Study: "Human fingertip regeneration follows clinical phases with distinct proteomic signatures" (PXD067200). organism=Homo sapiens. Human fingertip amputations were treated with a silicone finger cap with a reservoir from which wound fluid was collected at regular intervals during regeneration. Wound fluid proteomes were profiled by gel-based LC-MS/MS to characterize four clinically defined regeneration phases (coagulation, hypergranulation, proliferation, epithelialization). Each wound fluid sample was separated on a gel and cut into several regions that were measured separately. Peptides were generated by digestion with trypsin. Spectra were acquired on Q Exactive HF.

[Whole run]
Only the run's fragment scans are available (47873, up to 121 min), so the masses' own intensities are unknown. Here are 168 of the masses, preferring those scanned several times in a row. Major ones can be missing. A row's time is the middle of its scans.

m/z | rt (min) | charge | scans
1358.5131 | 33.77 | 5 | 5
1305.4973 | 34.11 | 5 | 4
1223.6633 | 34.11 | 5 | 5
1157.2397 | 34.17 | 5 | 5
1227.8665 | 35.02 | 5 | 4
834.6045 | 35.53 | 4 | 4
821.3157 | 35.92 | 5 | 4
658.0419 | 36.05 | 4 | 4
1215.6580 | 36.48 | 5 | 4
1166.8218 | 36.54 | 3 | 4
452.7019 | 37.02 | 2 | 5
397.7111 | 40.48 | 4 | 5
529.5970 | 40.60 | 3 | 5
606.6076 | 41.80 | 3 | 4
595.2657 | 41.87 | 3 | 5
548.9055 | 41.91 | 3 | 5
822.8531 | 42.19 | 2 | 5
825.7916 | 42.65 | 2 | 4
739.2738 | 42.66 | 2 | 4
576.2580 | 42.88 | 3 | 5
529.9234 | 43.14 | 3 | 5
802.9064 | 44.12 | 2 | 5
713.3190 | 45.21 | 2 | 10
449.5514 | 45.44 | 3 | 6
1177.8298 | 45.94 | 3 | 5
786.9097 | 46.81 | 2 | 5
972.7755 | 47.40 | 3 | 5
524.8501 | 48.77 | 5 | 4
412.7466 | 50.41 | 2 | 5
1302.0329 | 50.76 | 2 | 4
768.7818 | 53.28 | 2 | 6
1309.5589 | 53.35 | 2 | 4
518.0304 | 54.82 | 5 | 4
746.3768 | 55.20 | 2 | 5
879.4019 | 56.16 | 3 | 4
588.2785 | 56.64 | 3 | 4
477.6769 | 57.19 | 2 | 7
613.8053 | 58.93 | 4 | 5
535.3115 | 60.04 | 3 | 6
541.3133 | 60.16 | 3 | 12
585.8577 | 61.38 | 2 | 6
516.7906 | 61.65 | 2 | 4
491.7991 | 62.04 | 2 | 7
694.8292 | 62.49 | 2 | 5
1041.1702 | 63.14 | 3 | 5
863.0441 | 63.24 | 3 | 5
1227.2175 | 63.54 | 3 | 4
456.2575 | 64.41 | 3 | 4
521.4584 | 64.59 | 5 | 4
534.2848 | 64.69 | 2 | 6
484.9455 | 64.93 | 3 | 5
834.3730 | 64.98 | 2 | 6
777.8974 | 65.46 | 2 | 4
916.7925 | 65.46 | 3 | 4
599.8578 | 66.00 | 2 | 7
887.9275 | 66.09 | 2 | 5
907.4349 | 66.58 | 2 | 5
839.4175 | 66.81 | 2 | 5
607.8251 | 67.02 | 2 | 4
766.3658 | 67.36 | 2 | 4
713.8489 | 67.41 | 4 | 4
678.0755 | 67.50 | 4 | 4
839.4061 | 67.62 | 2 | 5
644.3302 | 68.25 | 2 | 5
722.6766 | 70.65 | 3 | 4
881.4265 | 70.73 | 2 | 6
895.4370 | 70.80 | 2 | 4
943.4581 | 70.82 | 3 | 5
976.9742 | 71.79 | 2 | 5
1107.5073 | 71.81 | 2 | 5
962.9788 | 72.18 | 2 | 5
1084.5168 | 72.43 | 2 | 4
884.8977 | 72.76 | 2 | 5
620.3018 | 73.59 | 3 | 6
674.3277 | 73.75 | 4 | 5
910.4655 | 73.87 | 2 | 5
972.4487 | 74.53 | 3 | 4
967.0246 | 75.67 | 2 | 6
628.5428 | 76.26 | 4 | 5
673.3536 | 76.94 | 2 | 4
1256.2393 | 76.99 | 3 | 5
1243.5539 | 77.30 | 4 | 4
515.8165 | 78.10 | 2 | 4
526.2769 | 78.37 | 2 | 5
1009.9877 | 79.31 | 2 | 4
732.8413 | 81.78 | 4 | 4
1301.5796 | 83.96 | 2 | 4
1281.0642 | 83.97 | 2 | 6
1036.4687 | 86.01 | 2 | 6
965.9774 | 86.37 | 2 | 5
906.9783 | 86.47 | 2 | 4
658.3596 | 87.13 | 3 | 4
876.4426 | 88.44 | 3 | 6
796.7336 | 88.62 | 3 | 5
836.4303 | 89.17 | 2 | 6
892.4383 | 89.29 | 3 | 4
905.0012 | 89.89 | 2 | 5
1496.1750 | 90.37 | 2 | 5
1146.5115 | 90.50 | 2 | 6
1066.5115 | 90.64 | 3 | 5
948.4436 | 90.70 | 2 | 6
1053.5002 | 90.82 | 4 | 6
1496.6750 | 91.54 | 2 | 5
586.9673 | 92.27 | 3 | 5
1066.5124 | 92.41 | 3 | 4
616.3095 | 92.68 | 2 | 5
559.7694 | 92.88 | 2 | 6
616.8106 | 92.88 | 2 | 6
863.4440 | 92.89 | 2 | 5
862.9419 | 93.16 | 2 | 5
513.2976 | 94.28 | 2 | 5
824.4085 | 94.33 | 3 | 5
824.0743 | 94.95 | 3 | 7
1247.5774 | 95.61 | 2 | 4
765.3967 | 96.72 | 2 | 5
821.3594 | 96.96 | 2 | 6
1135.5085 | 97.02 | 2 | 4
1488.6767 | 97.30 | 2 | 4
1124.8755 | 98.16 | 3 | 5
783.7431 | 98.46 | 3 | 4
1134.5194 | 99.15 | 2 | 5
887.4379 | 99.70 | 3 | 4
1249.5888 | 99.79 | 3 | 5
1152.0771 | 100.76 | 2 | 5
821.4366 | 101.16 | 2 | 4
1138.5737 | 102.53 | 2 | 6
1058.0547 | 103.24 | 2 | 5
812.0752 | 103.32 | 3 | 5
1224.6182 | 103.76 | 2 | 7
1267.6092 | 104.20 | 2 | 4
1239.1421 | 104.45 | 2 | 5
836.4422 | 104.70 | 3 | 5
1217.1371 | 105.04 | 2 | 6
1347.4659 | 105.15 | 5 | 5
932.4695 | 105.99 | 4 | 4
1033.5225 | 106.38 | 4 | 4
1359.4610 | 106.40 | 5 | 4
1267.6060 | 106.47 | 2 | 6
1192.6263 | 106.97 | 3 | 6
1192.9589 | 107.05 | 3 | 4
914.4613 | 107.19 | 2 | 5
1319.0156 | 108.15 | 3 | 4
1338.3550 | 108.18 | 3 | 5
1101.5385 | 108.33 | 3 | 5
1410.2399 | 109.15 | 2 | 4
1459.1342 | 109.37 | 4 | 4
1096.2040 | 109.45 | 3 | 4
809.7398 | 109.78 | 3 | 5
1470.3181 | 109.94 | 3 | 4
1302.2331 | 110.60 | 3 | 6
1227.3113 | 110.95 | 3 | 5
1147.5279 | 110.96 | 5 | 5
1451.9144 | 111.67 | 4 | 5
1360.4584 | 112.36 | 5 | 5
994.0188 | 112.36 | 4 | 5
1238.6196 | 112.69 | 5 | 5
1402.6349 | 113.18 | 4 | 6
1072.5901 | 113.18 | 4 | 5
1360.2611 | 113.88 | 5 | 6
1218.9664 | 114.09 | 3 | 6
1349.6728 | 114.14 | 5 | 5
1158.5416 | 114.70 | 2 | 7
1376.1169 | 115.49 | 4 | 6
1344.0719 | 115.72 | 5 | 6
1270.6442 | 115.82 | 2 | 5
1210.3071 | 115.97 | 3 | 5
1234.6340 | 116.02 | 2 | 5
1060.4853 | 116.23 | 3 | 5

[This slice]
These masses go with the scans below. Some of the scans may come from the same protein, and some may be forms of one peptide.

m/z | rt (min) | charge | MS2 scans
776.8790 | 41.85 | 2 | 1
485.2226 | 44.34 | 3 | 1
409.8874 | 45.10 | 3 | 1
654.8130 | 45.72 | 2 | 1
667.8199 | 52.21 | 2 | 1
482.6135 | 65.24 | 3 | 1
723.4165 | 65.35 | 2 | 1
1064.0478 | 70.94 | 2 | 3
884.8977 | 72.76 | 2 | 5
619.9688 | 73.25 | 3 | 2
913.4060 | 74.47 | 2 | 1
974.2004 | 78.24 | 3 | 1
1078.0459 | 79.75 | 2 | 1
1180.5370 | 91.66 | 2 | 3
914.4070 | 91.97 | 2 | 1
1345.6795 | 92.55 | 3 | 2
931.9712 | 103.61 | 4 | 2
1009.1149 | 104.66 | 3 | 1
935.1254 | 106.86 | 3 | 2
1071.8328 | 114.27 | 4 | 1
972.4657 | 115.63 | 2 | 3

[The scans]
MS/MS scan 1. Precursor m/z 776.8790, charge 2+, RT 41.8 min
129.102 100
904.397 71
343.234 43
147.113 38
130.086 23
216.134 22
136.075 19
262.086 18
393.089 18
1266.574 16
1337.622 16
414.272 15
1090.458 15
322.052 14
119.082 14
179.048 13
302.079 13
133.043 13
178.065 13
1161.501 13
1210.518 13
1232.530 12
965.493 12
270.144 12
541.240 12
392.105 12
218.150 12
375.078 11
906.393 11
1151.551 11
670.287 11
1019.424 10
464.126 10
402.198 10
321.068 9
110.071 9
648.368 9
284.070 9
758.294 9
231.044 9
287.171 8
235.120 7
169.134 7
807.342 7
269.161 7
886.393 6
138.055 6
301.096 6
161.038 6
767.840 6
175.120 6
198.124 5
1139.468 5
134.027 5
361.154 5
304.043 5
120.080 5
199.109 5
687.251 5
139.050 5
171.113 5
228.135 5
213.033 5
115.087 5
Peak identities: -
First choice: no confident match

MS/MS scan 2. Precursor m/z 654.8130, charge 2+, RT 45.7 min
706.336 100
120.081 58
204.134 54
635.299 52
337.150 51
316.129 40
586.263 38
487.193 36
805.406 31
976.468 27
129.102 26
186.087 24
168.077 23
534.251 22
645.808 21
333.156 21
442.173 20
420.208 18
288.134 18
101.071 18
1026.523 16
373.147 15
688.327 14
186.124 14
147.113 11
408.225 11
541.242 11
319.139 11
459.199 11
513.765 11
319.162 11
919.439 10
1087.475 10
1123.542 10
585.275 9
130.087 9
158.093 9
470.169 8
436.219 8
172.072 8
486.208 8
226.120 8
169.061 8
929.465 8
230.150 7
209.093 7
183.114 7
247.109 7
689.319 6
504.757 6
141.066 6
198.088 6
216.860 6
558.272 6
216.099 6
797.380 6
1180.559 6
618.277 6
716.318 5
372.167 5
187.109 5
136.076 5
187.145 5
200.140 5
Peak identities: a1 at 101.071 | Imm-F at 120.081 | y1-H2O at 129.102 | y1-NH3 at 130.087 | y1 at 147.113 | a2 at 158.093 | b2-H2O at 168.077 | b2-NH3 at 169.061 | internal GN at 172.072 | b2 at 186.087 | y2-H2O at 186.124 | y2-NH3 at 187.109 | internal TN-H2O at 198.088 | y2 at 204.134 | internal TN at 216.099 | b3-NH3 at 316.129 | internal FGN at 319.139 | y3 at 319.162 | b3 at 333.156 | b4-H2O at 372.167 | b4-NH3 at 373.147 | y4 at 420.208 | b5-H2O at 486.208 | b5-NH3 at 487.193 | y5 at 534.251 | b6-H2O at 585.275 | b6-NH3 at 586.263 | y6-NH3 at 618.277 | y6 at 635.299 | parent-H2O(2+) at 645.808 | y7-H2O at 688.327 | y7 at 706.336 | y8 at 805.406 | y9 at 919.439 | y10 at 976.468 | b11-H2O at 1087.475 | y11 at 1123.542 | y12 at 1180.559
First choice: QGFGNVATNTDGK
Confidence: near certain
From: Fibrinogen beta chain (FGB, P02675)

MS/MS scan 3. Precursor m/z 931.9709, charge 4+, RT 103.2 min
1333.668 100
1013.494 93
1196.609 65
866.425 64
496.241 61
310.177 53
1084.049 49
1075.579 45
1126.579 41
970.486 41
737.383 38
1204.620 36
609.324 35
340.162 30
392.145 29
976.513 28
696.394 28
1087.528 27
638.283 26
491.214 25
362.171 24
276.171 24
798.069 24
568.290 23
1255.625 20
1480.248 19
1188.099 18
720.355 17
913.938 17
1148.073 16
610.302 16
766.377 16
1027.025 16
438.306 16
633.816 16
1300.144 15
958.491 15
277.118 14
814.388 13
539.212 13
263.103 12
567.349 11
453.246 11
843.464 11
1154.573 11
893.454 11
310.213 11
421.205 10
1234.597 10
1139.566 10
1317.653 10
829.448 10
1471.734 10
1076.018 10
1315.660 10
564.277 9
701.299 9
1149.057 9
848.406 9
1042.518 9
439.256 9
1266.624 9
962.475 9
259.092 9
Peak identities: -
First choice: no confident match

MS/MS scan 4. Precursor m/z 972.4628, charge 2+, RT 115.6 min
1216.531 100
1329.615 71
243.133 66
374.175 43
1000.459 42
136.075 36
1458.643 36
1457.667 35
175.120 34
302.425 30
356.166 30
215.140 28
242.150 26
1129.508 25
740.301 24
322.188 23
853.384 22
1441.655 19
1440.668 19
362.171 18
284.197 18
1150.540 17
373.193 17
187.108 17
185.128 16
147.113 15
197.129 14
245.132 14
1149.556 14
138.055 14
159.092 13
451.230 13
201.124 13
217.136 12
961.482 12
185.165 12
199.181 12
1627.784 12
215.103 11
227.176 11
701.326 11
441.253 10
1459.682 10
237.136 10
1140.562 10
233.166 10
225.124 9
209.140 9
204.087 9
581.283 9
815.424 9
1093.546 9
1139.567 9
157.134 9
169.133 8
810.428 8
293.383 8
Peak identities: y1 at 175.120 | internal LS at 201.124 | a2 at 215.140 | internal LM-CO at 217.136 | b2-H2O at 225.124 | internal LQ at 242.150 | b2 at 243.133 | internal LM at 245.132 | y2 at 322.188 | b3-H2O at 356.166 | internal MLQ at 373.193 | b3 at 374.175 | y3 at 451.230 | y5 at 740.301 | b7 at 815.424 | y6 at 853.384 | y7 at 1000.459 | y8 at 1129.508 | y9 at 1216.531 | y10 at 1329.615 | y11-NH3 at 1440.668 | y11 at 1457.667
First choice: ELMLQLSEFLC(cam)EEFR
Confidence: near certain
From: Carboxypeptidase N catalytic chain (CPN1, P15169)

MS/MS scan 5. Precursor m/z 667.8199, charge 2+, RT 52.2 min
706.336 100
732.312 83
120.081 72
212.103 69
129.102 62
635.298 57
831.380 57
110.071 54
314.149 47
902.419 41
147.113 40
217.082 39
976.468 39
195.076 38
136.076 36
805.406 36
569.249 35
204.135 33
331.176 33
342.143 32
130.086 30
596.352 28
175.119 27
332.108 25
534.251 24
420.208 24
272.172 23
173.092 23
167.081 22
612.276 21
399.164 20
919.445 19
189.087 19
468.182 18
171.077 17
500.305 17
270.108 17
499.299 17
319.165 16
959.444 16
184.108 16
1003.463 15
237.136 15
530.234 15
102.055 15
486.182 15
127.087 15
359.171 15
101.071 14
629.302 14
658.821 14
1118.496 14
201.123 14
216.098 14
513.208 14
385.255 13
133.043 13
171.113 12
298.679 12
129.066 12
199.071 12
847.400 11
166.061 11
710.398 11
Peak identities: Imm-Q at 101.071 | Imm-F at 120.081 | a1 at 127.087 | y1-H2O at 129.102 | y1-NH3 at 130.086 | y1 at 147.113 | internal VA at 171.113 | internal AT at 173.092 | a2 at 184.108 | internal TD-CO at 189.087 | b2-NH3 at 195.076 | internal TD-H2O at 199.071 | y2 at 204.135 | b2 at 212.103 | internal TN at 216.098 | internal TD at 217.082 | a3 at 331.176 | b3-NH3 at 342.143 | b3 at 359.171 | b4-NH3 at 399.164 | y4 at 420.208 | b5-NH3 at 513.208 | b5 at 530.234 | y5 at 534.251 | b6-NH3 at 612.276 | b6 at 629.302 | y6 at 635.298 | y7 at 706.336 | y8 at 805.406 | y9-NH3 at 902.419 | y9 at 919.445 | y10-NH3 at 959.444 | y10 at 976.468
First choice: (+26)-QGFGNVATNTDGK
Confidence: toss-up
From: Fibrinogen beta chain (FGB, P02675), if the peptide is right

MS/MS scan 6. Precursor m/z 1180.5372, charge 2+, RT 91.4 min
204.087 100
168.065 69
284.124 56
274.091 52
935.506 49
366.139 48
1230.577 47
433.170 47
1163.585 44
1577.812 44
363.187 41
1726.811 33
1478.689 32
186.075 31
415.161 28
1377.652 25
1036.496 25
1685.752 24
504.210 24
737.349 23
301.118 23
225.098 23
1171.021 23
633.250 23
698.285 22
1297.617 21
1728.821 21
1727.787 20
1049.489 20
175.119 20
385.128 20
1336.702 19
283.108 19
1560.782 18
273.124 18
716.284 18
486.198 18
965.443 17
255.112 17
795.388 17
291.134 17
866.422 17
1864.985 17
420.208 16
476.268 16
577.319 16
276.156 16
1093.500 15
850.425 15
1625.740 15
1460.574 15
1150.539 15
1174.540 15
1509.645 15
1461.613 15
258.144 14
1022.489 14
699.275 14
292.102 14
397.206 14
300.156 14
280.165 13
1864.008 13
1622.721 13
Peak identities: y1 at 175.119 | b3 at 258.144 | b6 at 737.349 | b9 at 1036.496 | b10 at 1093.500 | b11 at 1150.539 | b12 at 1297.617
First choice: GISC(cam)YRGLT(fo)GGFGSHSVC(cam)GGFR
Confidence: long shot
From: Keratin, type II cuticular Hb3 (KRT83, P78385) (or a close relative), if the peptide is right

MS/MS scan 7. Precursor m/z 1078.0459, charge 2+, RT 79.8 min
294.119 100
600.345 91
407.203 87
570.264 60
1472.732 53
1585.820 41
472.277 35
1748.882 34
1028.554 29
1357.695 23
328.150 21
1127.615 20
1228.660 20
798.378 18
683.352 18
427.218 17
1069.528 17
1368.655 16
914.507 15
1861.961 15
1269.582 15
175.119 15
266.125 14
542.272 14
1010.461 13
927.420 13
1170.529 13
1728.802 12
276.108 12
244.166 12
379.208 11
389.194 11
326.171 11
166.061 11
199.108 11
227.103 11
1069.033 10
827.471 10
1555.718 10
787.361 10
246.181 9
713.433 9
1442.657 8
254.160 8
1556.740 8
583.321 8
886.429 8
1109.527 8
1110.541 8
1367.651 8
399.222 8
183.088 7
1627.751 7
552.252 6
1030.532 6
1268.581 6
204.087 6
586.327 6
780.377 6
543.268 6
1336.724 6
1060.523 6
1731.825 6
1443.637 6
Peak identities: b1 at 166.061 | y1 at 175.119 | internal PT at 199.108 | a2 at 266.125 | b2-H2O at 276.108 | b2 at 294.119 | a3 at 379.208 | b3-H2O at 389.194 | b3 at 407.203 | a4 at 542.272 | b4-H2O at 552.252 | b4 at 570.264 | y5-NH3 at 583.321 | y5 at 600.345 | b5 at 683.352 | y6 at 713.433 | b6-H2O at 780.377 | b6 at 798.378 | y7 at 827.471 | y8 at 914.507 | b7 at 927.420 | b8-H2O at 1010.461 | y9 at 1028.554 | parent-H2O(2+) at 1069.033 | parent-NH3(2+) at 1069.528 | b9-H2O at 1109.527 | y10 at 1127.615 | y11 at 1228.660 | y12 at 1357.695 | b12 at 1442.657 | y13 at 1472.732 | b13 at 1555.718 | y14 at 1585.820 | y15 at 1748.882 | y16 at 1861.961
First choice: (fo)-HQLYIDETVNSNIPTNLR
Confidence: very likely
From: Fibrinogen beta chain (FGB, P02675)

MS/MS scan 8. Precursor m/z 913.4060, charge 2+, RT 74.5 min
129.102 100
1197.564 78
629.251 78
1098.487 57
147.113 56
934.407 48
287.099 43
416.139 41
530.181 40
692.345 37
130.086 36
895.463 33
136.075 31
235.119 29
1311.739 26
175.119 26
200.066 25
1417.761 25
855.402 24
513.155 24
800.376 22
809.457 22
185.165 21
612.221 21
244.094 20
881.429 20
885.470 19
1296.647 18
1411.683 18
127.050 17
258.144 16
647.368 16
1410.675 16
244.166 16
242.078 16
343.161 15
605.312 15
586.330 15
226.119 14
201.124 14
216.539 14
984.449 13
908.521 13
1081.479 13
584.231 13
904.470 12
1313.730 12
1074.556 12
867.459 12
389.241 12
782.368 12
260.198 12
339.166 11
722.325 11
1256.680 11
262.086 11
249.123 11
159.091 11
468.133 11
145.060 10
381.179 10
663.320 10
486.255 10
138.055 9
Peak identities: y1-H2O at 129.102 | y1-NH3 at 130.086 | Imm-Y at 136.075 | a1 at 145.060 | y1 at 147.113 | internal NE at 244.094 | y2-H2O at 258.144 | b2 at 287.099 | internal ENV at 343.161 | y3 at 389.241 | b3 at 416.139 | b4-NH3 at 513.155 | b4 at 530.181 | y5 at 605.312 | b5-NH3 at 612.221 | b5 at 629.251 | y6 at 692.345 | y7 at 855.402 | y8 at 984.449 | y9-NH3 at 1081.479 | y9 at 1098.487 | y10 at 1197.564 | y11 at 1296.647 | y12 at 1410.675 | y12+i at 1411.683
First choice: (cam)-DNENVVNEYSSELEK
Confidence: long shot
Alternatives: D(cam)NENVVNEYSSELEK, long shot
The fragments leave the site open.
From: Fibrinogen beta chain (FGB, P02675), if the peptide is right

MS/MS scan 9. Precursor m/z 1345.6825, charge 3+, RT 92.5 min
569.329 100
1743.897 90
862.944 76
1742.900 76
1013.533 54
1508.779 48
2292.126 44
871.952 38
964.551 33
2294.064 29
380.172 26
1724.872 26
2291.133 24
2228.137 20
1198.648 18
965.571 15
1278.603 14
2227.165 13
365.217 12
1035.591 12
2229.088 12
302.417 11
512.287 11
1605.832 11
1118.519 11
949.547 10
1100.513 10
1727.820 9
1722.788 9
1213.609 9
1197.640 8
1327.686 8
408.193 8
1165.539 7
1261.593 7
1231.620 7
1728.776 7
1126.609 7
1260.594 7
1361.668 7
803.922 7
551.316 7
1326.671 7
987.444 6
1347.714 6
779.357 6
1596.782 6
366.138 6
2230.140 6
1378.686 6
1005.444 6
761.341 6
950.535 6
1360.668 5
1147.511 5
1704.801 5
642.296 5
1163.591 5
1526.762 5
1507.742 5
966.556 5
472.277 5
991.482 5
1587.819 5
Peak identities: b15-NH3(2+) at 871.952 | y27(2+) at 1526.762 | y14 at 1724.872 | b15-NH3 at 1742.900 | b15-NH3+i at 1743.897 | b21-H2O at 2291.133 | b21-NH3 at 2292.126
First choice: AVIRWMHSFNFVLSANLHGGAVVANYPYDKSFEHR via the M+2 peak
Confidence: toss-up
From: Carboxypeptidase N catalytic chain (CPN1, P15169), if the peptide is right

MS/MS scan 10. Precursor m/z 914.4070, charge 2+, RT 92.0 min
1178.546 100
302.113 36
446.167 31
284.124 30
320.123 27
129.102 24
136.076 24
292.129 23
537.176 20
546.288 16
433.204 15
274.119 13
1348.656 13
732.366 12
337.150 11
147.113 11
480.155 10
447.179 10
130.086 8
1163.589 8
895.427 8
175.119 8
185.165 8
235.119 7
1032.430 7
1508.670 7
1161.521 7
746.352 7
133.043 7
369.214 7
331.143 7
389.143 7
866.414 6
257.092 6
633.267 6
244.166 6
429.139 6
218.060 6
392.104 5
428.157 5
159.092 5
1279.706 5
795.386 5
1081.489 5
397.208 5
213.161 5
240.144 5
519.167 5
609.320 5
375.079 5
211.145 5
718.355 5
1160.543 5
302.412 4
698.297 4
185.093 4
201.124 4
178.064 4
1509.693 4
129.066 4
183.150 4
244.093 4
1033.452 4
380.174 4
Peak identities: a1 at 129.066 | y1-H2O at 129.102 | y1-NH3 at 130.086 | Imm-C(cam) at 133.043 | Imm-Y at 136.076 | y1 at 147.113 | Imm-W at 159.092 | internal LP-CO at 183.150 | internal LP at 211.145 | internal C(cam)G at 218.060 | internal PGE at 284.124 | a2 at 292.129 | b2-H2O at 302.113 | b2 at 320.123 | internal C(cam)GL at 331.143 | internal LPGE at 397.208 | y4 at 433.204 | b3 at 480.155 | b4-H2O at 519.167 | b4 at 537.176 | y5 at 546.288 | internal PGEYW at 633.267 | y6 at 732.366 | internal PGEYWL at 746.352 | y7 at 895.427 | y9 at 1081.489 | y10-H2O at 1160.543 | y10-NH3 at 1161.521 | y10 at 1178.546 | y12 at 1348.656 | y13 at 1508.670
First choice: (ac)-NYC(cam)GLPGEYWLGNDK
Confidence: very likely
From: Fibrinogen beta chain (FGB, P02675)

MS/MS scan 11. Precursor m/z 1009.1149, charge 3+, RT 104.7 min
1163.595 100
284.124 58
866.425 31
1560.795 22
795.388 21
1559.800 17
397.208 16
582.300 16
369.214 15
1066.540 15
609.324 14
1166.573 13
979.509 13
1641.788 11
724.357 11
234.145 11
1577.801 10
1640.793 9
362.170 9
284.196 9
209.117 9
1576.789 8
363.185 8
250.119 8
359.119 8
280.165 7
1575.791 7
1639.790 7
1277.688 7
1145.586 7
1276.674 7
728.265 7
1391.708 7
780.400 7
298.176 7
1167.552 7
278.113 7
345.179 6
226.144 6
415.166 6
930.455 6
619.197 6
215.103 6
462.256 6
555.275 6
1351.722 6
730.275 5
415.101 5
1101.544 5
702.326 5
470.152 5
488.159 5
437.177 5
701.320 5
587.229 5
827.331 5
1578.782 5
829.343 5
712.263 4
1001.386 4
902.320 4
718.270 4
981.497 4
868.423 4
Peak identities: -
First choice: unknown

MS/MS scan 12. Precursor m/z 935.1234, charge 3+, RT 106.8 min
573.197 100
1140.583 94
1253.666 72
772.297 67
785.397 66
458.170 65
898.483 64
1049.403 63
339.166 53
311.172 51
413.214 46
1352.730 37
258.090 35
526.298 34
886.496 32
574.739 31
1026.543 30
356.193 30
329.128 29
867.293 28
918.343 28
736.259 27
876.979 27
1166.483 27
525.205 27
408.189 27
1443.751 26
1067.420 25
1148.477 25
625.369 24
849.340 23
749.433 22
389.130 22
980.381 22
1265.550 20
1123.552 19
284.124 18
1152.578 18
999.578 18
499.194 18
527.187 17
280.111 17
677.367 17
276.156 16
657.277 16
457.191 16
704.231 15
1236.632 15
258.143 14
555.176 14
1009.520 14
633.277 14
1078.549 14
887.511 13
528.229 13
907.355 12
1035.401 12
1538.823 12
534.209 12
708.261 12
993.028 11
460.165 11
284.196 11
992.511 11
Peak identities: -
First choice: no peptide assigned

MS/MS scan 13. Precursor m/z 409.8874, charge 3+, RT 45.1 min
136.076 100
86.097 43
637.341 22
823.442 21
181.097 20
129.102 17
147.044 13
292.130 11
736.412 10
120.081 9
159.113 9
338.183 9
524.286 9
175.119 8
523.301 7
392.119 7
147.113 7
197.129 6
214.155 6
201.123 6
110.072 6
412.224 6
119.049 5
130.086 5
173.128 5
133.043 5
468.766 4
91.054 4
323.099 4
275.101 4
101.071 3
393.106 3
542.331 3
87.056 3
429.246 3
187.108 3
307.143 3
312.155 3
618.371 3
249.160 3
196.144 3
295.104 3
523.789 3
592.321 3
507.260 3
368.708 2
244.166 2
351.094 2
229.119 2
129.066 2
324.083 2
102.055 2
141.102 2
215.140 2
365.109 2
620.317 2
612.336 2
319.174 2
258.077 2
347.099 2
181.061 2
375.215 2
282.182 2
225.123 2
Peak identities: Imm-L/I at 86.097 | Imm-N at 87.056 | Imm-Q at 101.071 | Imm-Y at 136.076 | internal SV-CO at 159.113 | internal IS-CO at 173.128 | y1 at 175.119 | internal SV at 187.108 | internal IS at 201.123 | b2-NH3 at 275.101 | b2 at 292.130 | y4(2+) at 319.174 | y2 at 338.183 | y5(2+) at 368.708 | y6(2+) at 412.224 | y7(2+) at 468.766 | y3 at 523.301 | y8-H2O(2+) at 523.789 | y8-NH3(2+) at 524.286 | y4-NH3 at 620.317 | y4 at 637.341 | y5 at 736.412 | y6 at 823.442
First choice: YQISVNK(cam)YR
Confidence: very likely
From: Fibrinogen beta chain (FGB, P02675)

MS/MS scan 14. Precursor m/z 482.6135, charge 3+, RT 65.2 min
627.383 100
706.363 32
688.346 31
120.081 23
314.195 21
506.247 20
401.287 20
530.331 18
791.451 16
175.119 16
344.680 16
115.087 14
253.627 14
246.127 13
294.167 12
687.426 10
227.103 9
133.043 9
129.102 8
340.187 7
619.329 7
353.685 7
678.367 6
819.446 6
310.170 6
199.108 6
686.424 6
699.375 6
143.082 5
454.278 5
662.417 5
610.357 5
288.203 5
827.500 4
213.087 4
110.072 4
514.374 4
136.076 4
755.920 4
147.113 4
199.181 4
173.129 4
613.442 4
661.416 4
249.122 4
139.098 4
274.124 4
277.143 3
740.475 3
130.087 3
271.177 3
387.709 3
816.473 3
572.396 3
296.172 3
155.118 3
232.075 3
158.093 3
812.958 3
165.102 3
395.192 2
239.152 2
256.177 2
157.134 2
Peak identities: Imm-H at 110.072 | y1-NH3 at 158.093 | y1 at 175.119 | internal PE-CO at 199.108 | internal PD at 213.087 | internal PE at 227.103 | b4(2+) at 253.627 | y2-NH3 at 271.177 | b2-NH3 at 277.143 | y2 at 288.203 | b2 at 294.167 | b5(2+) at 310.170 | y5(2+) at 314.195 | internal IPE at 340.187 | b6-H2O(2+) at 344.680 | b6(2+) at 353.685 | y3 at 401.287 | b4 at 506.247 | y4 at 530.331 | y5-NH3 at 610.357 | b5 at 619.329 | y5 at 627.383 | a6 at 678.367 | b6-H2O at 688.346 | b6 at 706.363 | a7 at 791.451 | b7 at 819.446 | y7 at 827.500
First choice: RHPDLSIPELLR
Confidence: near certain
From: Afamin (AFM, P43652)

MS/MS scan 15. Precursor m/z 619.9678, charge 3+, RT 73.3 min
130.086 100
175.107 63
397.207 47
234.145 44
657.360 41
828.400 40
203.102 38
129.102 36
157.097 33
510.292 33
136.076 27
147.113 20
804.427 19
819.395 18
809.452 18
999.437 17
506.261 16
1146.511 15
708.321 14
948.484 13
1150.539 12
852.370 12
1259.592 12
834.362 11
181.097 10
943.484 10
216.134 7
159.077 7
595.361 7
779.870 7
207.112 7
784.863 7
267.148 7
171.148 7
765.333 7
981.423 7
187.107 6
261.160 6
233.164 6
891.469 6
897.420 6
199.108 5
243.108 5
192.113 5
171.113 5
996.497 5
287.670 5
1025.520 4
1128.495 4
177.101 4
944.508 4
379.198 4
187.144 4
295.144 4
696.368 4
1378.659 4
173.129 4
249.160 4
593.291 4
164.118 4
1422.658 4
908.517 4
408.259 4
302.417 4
Peak identities: -
First choice: unidentified

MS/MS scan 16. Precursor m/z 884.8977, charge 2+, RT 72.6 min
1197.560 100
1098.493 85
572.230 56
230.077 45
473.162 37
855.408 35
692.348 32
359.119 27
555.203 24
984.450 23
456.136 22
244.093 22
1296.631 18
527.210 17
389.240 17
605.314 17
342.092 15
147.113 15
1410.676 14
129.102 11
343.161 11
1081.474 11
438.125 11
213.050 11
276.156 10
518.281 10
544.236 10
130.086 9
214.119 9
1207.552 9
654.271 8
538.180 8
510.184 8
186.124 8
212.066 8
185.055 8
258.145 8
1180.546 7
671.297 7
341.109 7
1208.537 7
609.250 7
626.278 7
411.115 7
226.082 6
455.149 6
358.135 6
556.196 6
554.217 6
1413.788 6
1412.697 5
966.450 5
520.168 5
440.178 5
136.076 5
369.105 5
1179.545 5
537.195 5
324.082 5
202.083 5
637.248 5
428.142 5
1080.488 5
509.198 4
Peak identities: y1-H2O at 129.102 | y1-NH3 at 130.086 | Imm-Y at 136.076 | y1 at 147.113 | internal NV-CO at 186.124 | a2 at 202.083 | b2-H2O at 212.066 | b2-NH3 at 213.050 | internal NV at 214.119 | internal NE-H2O at 226.082 | b2 at 230.077 | internal NE at 244.093 | y2-H2O at 258.145 | y2 at 276.156 | b3-H2O at 341.109 | b3-NH3 at 342.092 | internal ENV at 343.161 | internal NEN at 358.135 | b3 at 359.119 | y3 at 389.240 | b4-H2O at 455.149 | b4-NH3 at 456.136 | b4 at 473.162 | y4 at 518.281 | a5 at 544.236 | b5-H2O at 554.217 | b5-NH3 at 555.203 | b5 at 572.230 | y5 at 605.314 | b6-NH3 at 654.271 | b6 at 671.297 | y6 at 692.348 | y7 at 855.408 | y8 at 984.450 | y9-H2O at 1080.488 | y9-NH3 at 1081.474 | y9 at 1098.493 | y10-H2O at 1179.545 | y10-NH3 at 1180.546 | y10 at 1197.560 | y11 at 1296.631 | y12 at 1410.676
First choice: DNENVVNEYSSELEK
Confidence: near certain
From: Fibrinogen beta chain (FGB, P02675)

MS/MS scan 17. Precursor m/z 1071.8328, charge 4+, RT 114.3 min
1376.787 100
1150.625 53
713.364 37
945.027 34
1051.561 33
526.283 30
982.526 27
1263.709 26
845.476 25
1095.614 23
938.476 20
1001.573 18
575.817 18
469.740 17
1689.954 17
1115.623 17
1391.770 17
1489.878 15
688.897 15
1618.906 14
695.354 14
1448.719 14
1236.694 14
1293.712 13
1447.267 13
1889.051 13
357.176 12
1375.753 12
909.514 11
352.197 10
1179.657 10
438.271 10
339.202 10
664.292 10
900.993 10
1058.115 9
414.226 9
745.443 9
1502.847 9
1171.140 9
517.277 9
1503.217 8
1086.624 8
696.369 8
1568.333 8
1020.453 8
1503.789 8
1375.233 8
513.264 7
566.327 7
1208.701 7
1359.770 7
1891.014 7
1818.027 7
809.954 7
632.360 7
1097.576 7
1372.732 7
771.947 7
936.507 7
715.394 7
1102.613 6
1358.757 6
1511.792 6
Peak identities: internal PQL at 339.202 | b3 at 352.197 | internal DLQ at 357.176 | internal PQLV at 438.271 | b8(2+) at 469.740 | b9-H2O(2+) at 517.277 | b9(2+) at 526.283 | b5 at 566.327 | b10(2+) at 575.817 | b11(2+) at 632.360 | y12(2+) at 688.897 | b6-H2O at 695.354 | b6 at 713.364 | y13(2+) at 745.443 | y14(2+) at 809.954 | y7 at 845.476 | y16-NH3(2+) at 900.993 | y16(2+) at 909.514 | y17-NH3(2+) at 936.507 | b8 at 938.476 | y17(2+) at 945.027 | y8 at 982.526 | y18(2+) at 1001.573 | b9 at 1051.561 | y19(2+) at 1058.115 | b10-CH4SO at 1086.624 | y9 at 1095.614 | y20(2+) at 1115.623 | b10 at 1150.625 | y21-NH3(2+) at 1171.140 | y21(2+) at 1179.657 | y10 at 1208.701 | b11 at 1263.709 | y23(2+) at 1293.712 | y12-NH3 at 1359.770 | y24(2+) at 1375.233 | y12 at 1376.787 | b12 at 1391.770 | y26(2+) at 1447.267 | y13 at 1489.878 | y14 at 1618.906 | y15 at 1689.954 | y16 at 1818.027 | y17 at 1889.051
First choice: TIHLTM(ox)PQLVLQGSYDLQDLLAQAELPAILHTELNLQK
Confidence: near certain
From: Angiotensinogen (AGT, P01019)

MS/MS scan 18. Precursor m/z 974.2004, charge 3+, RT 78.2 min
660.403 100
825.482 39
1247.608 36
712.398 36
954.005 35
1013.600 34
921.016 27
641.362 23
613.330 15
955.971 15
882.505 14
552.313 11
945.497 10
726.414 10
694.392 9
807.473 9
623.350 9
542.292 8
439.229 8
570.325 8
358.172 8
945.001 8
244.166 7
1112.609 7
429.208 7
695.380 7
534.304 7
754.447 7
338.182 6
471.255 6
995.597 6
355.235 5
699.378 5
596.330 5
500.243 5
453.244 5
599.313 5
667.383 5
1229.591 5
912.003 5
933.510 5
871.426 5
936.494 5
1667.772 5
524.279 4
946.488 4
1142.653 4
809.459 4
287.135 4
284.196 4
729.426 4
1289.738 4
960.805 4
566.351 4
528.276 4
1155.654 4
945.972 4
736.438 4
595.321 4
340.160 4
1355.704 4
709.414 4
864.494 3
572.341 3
Peak identities: y2 at 244.166 | b3-NH3 at 338.182 | y6 at 596.330 | b6 at 694.392 | y7 at 709.414 | b7 at 807.473 | b8 at 864.494 | y21(2+) at 1112.609
First choice: RPTPLEIGYSSHLRADSTVQLAPSPPK via the M+3 peak
Confidence: toss-up
From: Protein piccolo (PCLO, Q9Y6V0), if the peptide is right

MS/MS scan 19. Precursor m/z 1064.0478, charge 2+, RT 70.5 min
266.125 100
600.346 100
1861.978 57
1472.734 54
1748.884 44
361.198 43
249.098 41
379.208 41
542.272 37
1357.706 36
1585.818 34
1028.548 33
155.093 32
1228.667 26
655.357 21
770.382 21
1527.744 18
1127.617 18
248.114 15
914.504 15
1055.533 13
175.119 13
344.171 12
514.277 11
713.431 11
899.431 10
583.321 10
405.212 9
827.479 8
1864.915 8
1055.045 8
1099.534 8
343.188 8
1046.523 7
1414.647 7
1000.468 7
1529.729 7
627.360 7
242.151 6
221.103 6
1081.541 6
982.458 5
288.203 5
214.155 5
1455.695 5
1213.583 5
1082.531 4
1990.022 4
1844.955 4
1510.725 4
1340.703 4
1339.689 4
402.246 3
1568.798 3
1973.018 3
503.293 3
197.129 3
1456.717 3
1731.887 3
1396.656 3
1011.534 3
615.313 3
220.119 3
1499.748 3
Relative to scan 7, the neutral mass is about 28.00 Da lighter. Shared peaks include that scan's y9, y10, y11, y12, y13, y14, y15 and y16. Shifted by that mass: scan 7's b2 to 266.125, b3 to 379.208, b4 to 542.272, b5 to 655.357, b6 to 770.382.
Peak identities: y1 at 175.119 | internal QL-CO at 214.155 | internal QL at 242.151 | b2-H2O at 248.114 | b2-NH3 at 249.098 | b2 at 266.125 | y2 at 288.203 | b3-H2O at 361.198 | b3 at 379.208 | y3 at 402.246 | internal QLY at 405.212 | y4 at 503.293 | a4 at 514.277 | b4 at 542.272 | y5-NH3 at 583.321 | y5 at 600.346 | a5 at 627.360 | b5 at 655.357 | y6 at 713.431 | b6 at 770.382 | y7 at 827.479 | b7 at 899.431 | y8 at 914.504 | b8-H2O at 982.458 | b8 at 1000.468 | y9 at 1028.548 | parent-H2O(2+) at 1055.045 | parent-NH3(2+) at 1055.533 | b9-H2O at 1081.541 | b9 at 1099.534 | y10 at 1127.617 | b10 at 1213.583 | y11 at 1228.667 | y12-H2O at 1339.689 | y12-H2O+i at 1340.703 | y12 at 1357.706 | b12-H2O at 1396.656 | b12 at 1414.647 | y13-NH3 at 1455.695 | y13 at 1472.734 | a13 at 1499.748 | b13-NH3 at 1510.725 | b13 at 1527.744 | y14-NH3 at 1568.798 | y14 at 1585.818 | y15 at 1748.884 | y16 at 1861.978 | y17 at 1990.022
First choice: HQLYIDETVNSNIPTNLR
Confidence: near certain
From: Fibrinogen beta chain (FGB, P02675)

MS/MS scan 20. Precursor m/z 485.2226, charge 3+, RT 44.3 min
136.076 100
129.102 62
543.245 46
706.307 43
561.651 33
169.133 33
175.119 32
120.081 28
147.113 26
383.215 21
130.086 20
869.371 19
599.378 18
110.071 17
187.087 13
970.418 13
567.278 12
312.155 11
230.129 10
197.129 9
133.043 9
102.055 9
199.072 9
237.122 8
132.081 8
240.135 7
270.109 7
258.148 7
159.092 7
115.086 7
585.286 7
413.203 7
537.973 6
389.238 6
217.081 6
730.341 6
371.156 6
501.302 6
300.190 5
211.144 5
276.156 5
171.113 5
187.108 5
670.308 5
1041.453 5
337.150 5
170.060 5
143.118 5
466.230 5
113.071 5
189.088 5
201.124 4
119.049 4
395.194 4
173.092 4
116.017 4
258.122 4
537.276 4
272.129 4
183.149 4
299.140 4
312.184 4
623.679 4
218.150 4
Peak identities: Imm-H at 110.071 | Imm-C(cam) at 133.043 | Imm-Y at 136.076 | a2 at 169.133 | internal TA at 173.092 | y1 at 175.119 | internal DT-CO at 189.088 | b2 at 197.129 | internal DT-H2O at 199.072 | internal DT at 217.081 | y4(2+) at 272.129 | b3 at 312.155 | y3 at 383.215 | b4-H2O at 395.194 | b4 at 413.203 | b5-H2O at 466.230 | y4 at 543.245 | b6-H2O at 567.278 | b6 at 585.286 | y5 at 706.307 | b7-H2O at 730.341 | y6 at 869.371 | y7 at 970.418 | y8 at 1041.453
First choice: PVDTATYYC(cam)AHR
Confidence: near certain
From: Immunoglobulin heavy variable 2-5 (IGHV2-5, P01817)

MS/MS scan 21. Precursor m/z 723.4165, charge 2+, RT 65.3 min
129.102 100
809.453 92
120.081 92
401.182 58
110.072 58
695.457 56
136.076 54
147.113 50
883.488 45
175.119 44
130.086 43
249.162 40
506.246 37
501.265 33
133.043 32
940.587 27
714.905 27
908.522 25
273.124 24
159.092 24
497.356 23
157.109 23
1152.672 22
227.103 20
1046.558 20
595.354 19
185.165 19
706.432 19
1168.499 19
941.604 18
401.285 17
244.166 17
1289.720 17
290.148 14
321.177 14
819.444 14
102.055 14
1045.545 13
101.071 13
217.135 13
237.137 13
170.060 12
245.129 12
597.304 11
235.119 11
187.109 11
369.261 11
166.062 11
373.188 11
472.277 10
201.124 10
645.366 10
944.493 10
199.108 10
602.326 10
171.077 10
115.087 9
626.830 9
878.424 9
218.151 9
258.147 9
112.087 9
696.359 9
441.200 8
Same neutral mass as scan 14, at another charge and at about the same time. Shared peaks include scan 14's b4, b7, y1 and y3.
Peak identities: Imm-E at 102.055 | Imm-H at 110.072 | Imm-R-NH3 at 112.087 | y1-H2O at 157.109 | y1 at 175.119 | y3 at 401.285 | b4 at 506.246 | y11(2+) at 645.366 | parent-NH3(2+) at 714.905 | b7 at 819.444 | y8 at 940.587 | b9 at 1045.545 | y10 at 1152.672 | y11 at 1289.720
First choice: RHPDLSIPELLR
Confidence: near certain
From: Afamin (AFM, P43652)

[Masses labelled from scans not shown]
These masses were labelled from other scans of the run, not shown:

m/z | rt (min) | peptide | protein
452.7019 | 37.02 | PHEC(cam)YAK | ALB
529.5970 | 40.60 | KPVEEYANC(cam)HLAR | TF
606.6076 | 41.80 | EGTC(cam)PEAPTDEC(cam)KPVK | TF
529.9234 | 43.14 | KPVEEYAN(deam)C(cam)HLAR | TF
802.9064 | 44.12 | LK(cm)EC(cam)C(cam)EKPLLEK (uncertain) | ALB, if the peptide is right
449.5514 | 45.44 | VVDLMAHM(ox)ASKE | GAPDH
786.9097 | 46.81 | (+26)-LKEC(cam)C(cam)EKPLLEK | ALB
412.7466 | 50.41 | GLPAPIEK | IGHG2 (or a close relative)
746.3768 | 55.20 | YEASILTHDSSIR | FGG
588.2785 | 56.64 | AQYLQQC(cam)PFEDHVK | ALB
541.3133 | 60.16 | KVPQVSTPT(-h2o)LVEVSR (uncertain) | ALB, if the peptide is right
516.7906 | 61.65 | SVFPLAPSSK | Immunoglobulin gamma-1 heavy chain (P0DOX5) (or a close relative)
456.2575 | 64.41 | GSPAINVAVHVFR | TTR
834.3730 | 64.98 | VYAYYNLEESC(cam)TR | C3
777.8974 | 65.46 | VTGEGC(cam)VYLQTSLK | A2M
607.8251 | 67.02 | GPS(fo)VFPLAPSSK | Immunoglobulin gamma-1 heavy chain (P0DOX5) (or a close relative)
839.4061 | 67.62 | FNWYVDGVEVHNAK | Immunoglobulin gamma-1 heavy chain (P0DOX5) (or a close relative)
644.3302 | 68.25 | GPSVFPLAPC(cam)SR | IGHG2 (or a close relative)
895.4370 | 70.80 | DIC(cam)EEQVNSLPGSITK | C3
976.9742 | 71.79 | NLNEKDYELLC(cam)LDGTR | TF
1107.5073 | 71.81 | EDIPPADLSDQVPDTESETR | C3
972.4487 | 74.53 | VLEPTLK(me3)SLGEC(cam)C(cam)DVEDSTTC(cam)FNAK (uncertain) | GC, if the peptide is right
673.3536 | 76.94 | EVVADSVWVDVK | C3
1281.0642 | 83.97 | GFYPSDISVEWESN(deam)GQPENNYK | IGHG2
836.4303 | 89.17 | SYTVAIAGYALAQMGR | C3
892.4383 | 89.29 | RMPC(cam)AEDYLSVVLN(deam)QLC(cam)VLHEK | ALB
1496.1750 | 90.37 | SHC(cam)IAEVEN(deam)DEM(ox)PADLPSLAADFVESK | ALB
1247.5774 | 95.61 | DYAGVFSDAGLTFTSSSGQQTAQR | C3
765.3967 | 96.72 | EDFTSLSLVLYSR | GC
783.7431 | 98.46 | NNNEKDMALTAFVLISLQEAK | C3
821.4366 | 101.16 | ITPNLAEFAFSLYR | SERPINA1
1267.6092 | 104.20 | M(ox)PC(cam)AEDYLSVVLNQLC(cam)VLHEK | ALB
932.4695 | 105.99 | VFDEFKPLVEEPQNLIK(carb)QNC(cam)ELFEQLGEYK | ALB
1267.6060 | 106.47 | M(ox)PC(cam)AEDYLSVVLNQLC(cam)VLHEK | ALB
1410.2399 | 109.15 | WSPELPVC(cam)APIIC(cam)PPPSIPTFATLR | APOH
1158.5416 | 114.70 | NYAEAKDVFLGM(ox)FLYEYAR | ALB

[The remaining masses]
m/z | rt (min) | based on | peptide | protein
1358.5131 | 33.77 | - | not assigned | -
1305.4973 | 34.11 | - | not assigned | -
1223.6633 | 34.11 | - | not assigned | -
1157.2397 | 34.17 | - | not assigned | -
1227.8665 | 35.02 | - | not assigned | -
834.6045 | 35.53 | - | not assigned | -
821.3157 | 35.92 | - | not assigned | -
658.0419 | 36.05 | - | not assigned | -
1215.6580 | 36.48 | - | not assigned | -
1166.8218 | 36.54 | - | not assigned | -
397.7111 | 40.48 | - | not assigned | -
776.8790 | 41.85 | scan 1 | not assigned | -
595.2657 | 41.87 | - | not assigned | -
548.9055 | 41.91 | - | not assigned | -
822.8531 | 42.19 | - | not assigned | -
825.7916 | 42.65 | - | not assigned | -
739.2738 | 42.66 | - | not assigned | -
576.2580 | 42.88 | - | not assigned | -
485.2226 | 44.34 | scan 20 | PVDTATYYC(cam)AHR | IGHV2-5
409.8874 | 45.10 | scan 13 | YQISVNK(cam)YR | FGB
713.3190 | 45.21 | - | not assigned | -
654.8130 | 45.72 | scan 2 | QGFGNVATNTDGK | FGB
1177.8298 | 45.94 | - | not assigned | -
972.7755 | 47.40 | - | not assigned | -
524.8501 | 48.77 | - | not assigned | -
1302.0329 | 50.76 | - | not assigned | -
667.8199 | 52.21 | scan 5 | (+26)-QGFGNVATNTDGK (only a guess) | FGB, if the peptide is right
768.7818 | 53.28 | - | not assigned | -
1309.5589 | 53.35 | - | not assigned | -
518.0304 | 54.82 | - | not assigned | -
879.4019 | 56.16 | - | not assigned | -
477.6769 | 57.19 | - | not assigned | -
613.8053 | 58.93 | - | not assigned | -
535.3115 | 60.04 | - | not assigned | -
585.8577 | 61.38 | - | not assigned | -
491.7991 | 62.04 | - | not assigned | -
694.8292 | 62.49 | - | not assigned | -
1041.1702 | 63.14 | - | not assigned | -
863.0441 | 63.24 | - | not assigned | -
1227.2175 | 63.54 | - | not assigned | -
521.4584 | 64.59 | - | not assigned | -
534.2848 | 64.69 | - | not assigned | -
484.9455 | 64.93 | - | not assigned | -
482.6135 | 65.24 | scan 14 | RHPDLSIPELLR | AFM
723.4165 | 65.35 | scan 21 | RHPDLSIPELLR | AFM
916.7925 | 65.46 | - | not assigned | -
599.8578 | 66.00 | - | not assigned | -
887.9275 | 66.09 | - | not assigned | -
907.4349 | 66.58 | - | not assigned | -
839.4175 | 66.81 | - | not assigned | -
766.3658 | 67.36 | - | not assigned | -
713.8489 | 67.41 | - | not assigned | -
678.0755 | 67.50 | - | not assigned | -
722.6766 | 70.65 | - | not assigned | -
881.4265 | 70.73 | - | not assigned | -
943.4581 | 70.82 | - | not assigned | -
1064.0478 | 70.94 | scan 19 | HQLYIDETVNSNIPTNLR | FGB
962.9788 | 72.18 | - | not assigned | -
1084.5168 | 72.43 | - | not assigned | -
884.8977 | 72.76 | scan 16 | DNENVVNEYSSELEK | FGB
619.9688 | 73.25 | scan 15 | not assigned | -
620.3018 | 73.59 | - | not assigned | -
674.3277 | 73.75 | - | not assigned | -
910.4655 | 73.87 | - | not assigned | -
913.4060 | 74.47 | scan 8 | (cam)-DNENVVNEYSSELEK (only a guess) | FGB, if the peptide is right
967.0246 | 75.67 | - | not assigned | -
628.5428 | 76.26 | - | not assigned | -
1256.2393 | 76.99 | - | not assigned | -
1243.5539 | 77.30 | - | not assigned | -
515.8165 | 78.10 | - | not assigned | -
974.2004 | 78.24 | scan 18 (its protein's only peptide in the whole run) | RPTPLEIGYSSHLRADSTVQLAPSPPK via the M+3 peak (uncertain) | PCLO, if the peptide is right (rests on one peptide)
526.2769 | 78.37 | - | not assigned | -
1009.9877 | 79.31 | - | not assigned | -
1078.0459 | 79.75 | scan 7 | (fo)-HQLYIDETVNSNIPTNLR | FGB
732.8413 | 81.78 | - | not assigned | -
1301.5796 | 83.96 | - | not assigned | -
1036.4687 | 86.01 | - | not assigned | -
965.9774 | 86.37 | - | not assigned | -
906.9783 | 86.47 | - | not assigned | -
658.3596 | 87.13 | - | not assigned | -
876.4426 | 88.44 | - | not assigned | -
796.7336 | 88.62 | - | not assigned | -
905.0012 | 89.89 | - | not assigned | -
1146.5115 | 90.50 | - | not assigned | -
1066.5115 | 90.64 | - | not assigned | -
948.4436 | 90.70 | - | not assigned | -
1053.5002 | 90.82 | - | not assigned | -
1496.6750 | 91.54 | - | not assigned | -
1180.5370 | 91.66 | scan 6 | GISC(cam)YRGLT(fo)GGFGSHSVC(cam)GGFR (only a guess) | KRT83 (or a close relative), if the peptide is right
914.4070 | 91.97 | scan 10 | (ac)-NYC(cam)GLPGEYWLGNDK | FGB
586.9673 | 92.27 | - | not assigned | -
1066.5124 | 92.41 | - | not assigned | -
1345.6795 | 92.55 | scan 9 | AVIRWMHSFNFVLSANLHGGAVVANYPYDKSFEHR via the M+2 peak (uncertain) | CPN1, if the peptide is right
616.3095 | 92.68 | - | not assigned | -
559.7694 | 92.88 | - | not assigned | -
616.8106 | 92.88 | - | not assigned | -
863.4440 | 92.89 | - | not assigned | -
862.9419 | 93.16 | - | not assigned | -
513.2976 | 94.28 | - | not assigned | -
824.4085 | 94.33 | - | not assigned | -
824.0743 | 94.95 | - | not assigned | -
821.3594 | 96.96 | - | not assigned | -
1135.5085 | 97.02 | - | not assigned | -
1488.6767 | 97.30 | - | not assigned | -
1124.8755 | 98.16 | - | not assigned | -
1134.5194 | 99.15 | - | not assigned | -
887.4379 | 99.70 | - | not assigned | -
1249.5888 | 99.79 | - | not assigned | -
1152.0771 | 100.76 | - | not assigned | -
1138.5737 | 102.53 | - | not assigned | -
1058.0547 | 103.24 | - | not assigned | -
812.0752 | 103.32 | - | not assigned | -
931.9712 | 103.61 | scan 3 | not assigned | -
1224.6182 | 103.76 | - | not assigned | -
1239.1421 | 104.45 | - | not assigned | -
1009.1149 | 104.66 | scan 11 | not assigned | -
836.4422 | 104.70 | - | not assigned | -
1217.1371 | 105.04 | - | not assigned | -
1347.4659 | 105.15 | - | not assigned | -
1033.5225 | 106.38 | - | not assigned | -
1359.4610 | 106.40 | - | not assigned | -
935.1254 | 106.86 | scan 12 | not assigned | -
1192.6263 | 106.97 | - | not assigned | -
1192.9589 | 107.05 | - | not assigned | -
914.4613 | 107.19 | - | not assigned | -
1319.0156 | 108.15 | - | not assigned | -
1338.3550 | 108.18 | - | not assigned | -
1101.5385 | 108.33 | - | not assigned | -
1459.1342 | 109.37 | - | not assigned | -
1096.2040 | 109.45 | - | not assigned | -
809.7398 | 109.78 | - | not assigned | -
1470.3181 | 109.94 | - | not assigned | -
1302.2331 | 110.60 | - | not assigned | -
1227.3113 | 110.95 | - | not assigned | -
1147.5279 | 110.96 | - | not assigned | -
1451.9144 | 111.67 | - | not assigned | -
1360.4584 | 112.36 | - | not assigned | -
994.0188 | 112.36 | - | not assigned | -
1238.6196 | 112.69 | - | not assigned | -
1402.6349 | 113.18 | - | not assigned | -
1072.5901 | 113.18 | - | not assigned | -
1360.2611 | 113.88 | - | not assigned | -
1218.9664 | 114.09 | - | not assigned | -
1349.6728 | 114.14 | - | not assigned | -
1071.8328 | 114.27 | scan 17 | TIHLTM(ox)PQLVLQGSYDLQDLLAQAELPAILHTELNLQK | AGT
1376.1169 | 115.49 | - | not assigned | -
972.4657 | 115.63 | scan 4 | ELMLQLSEFLC(cam)EEFR | CPN1
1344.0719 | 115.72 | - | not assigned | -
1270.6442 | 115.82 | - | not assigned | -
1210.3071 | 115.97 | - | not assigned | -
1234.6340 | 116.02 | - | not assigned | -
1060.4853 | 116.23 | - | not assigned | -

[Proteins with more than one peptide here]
- Scans 2, 7, 10, 13, 16 and 19: 5 peptides of Fibrinogen beta chain (FGB, P02675). These scans cover residues 164-196, 301-328 and 368-376 of its 491 residues. Scans 5 and 8 may belong here too.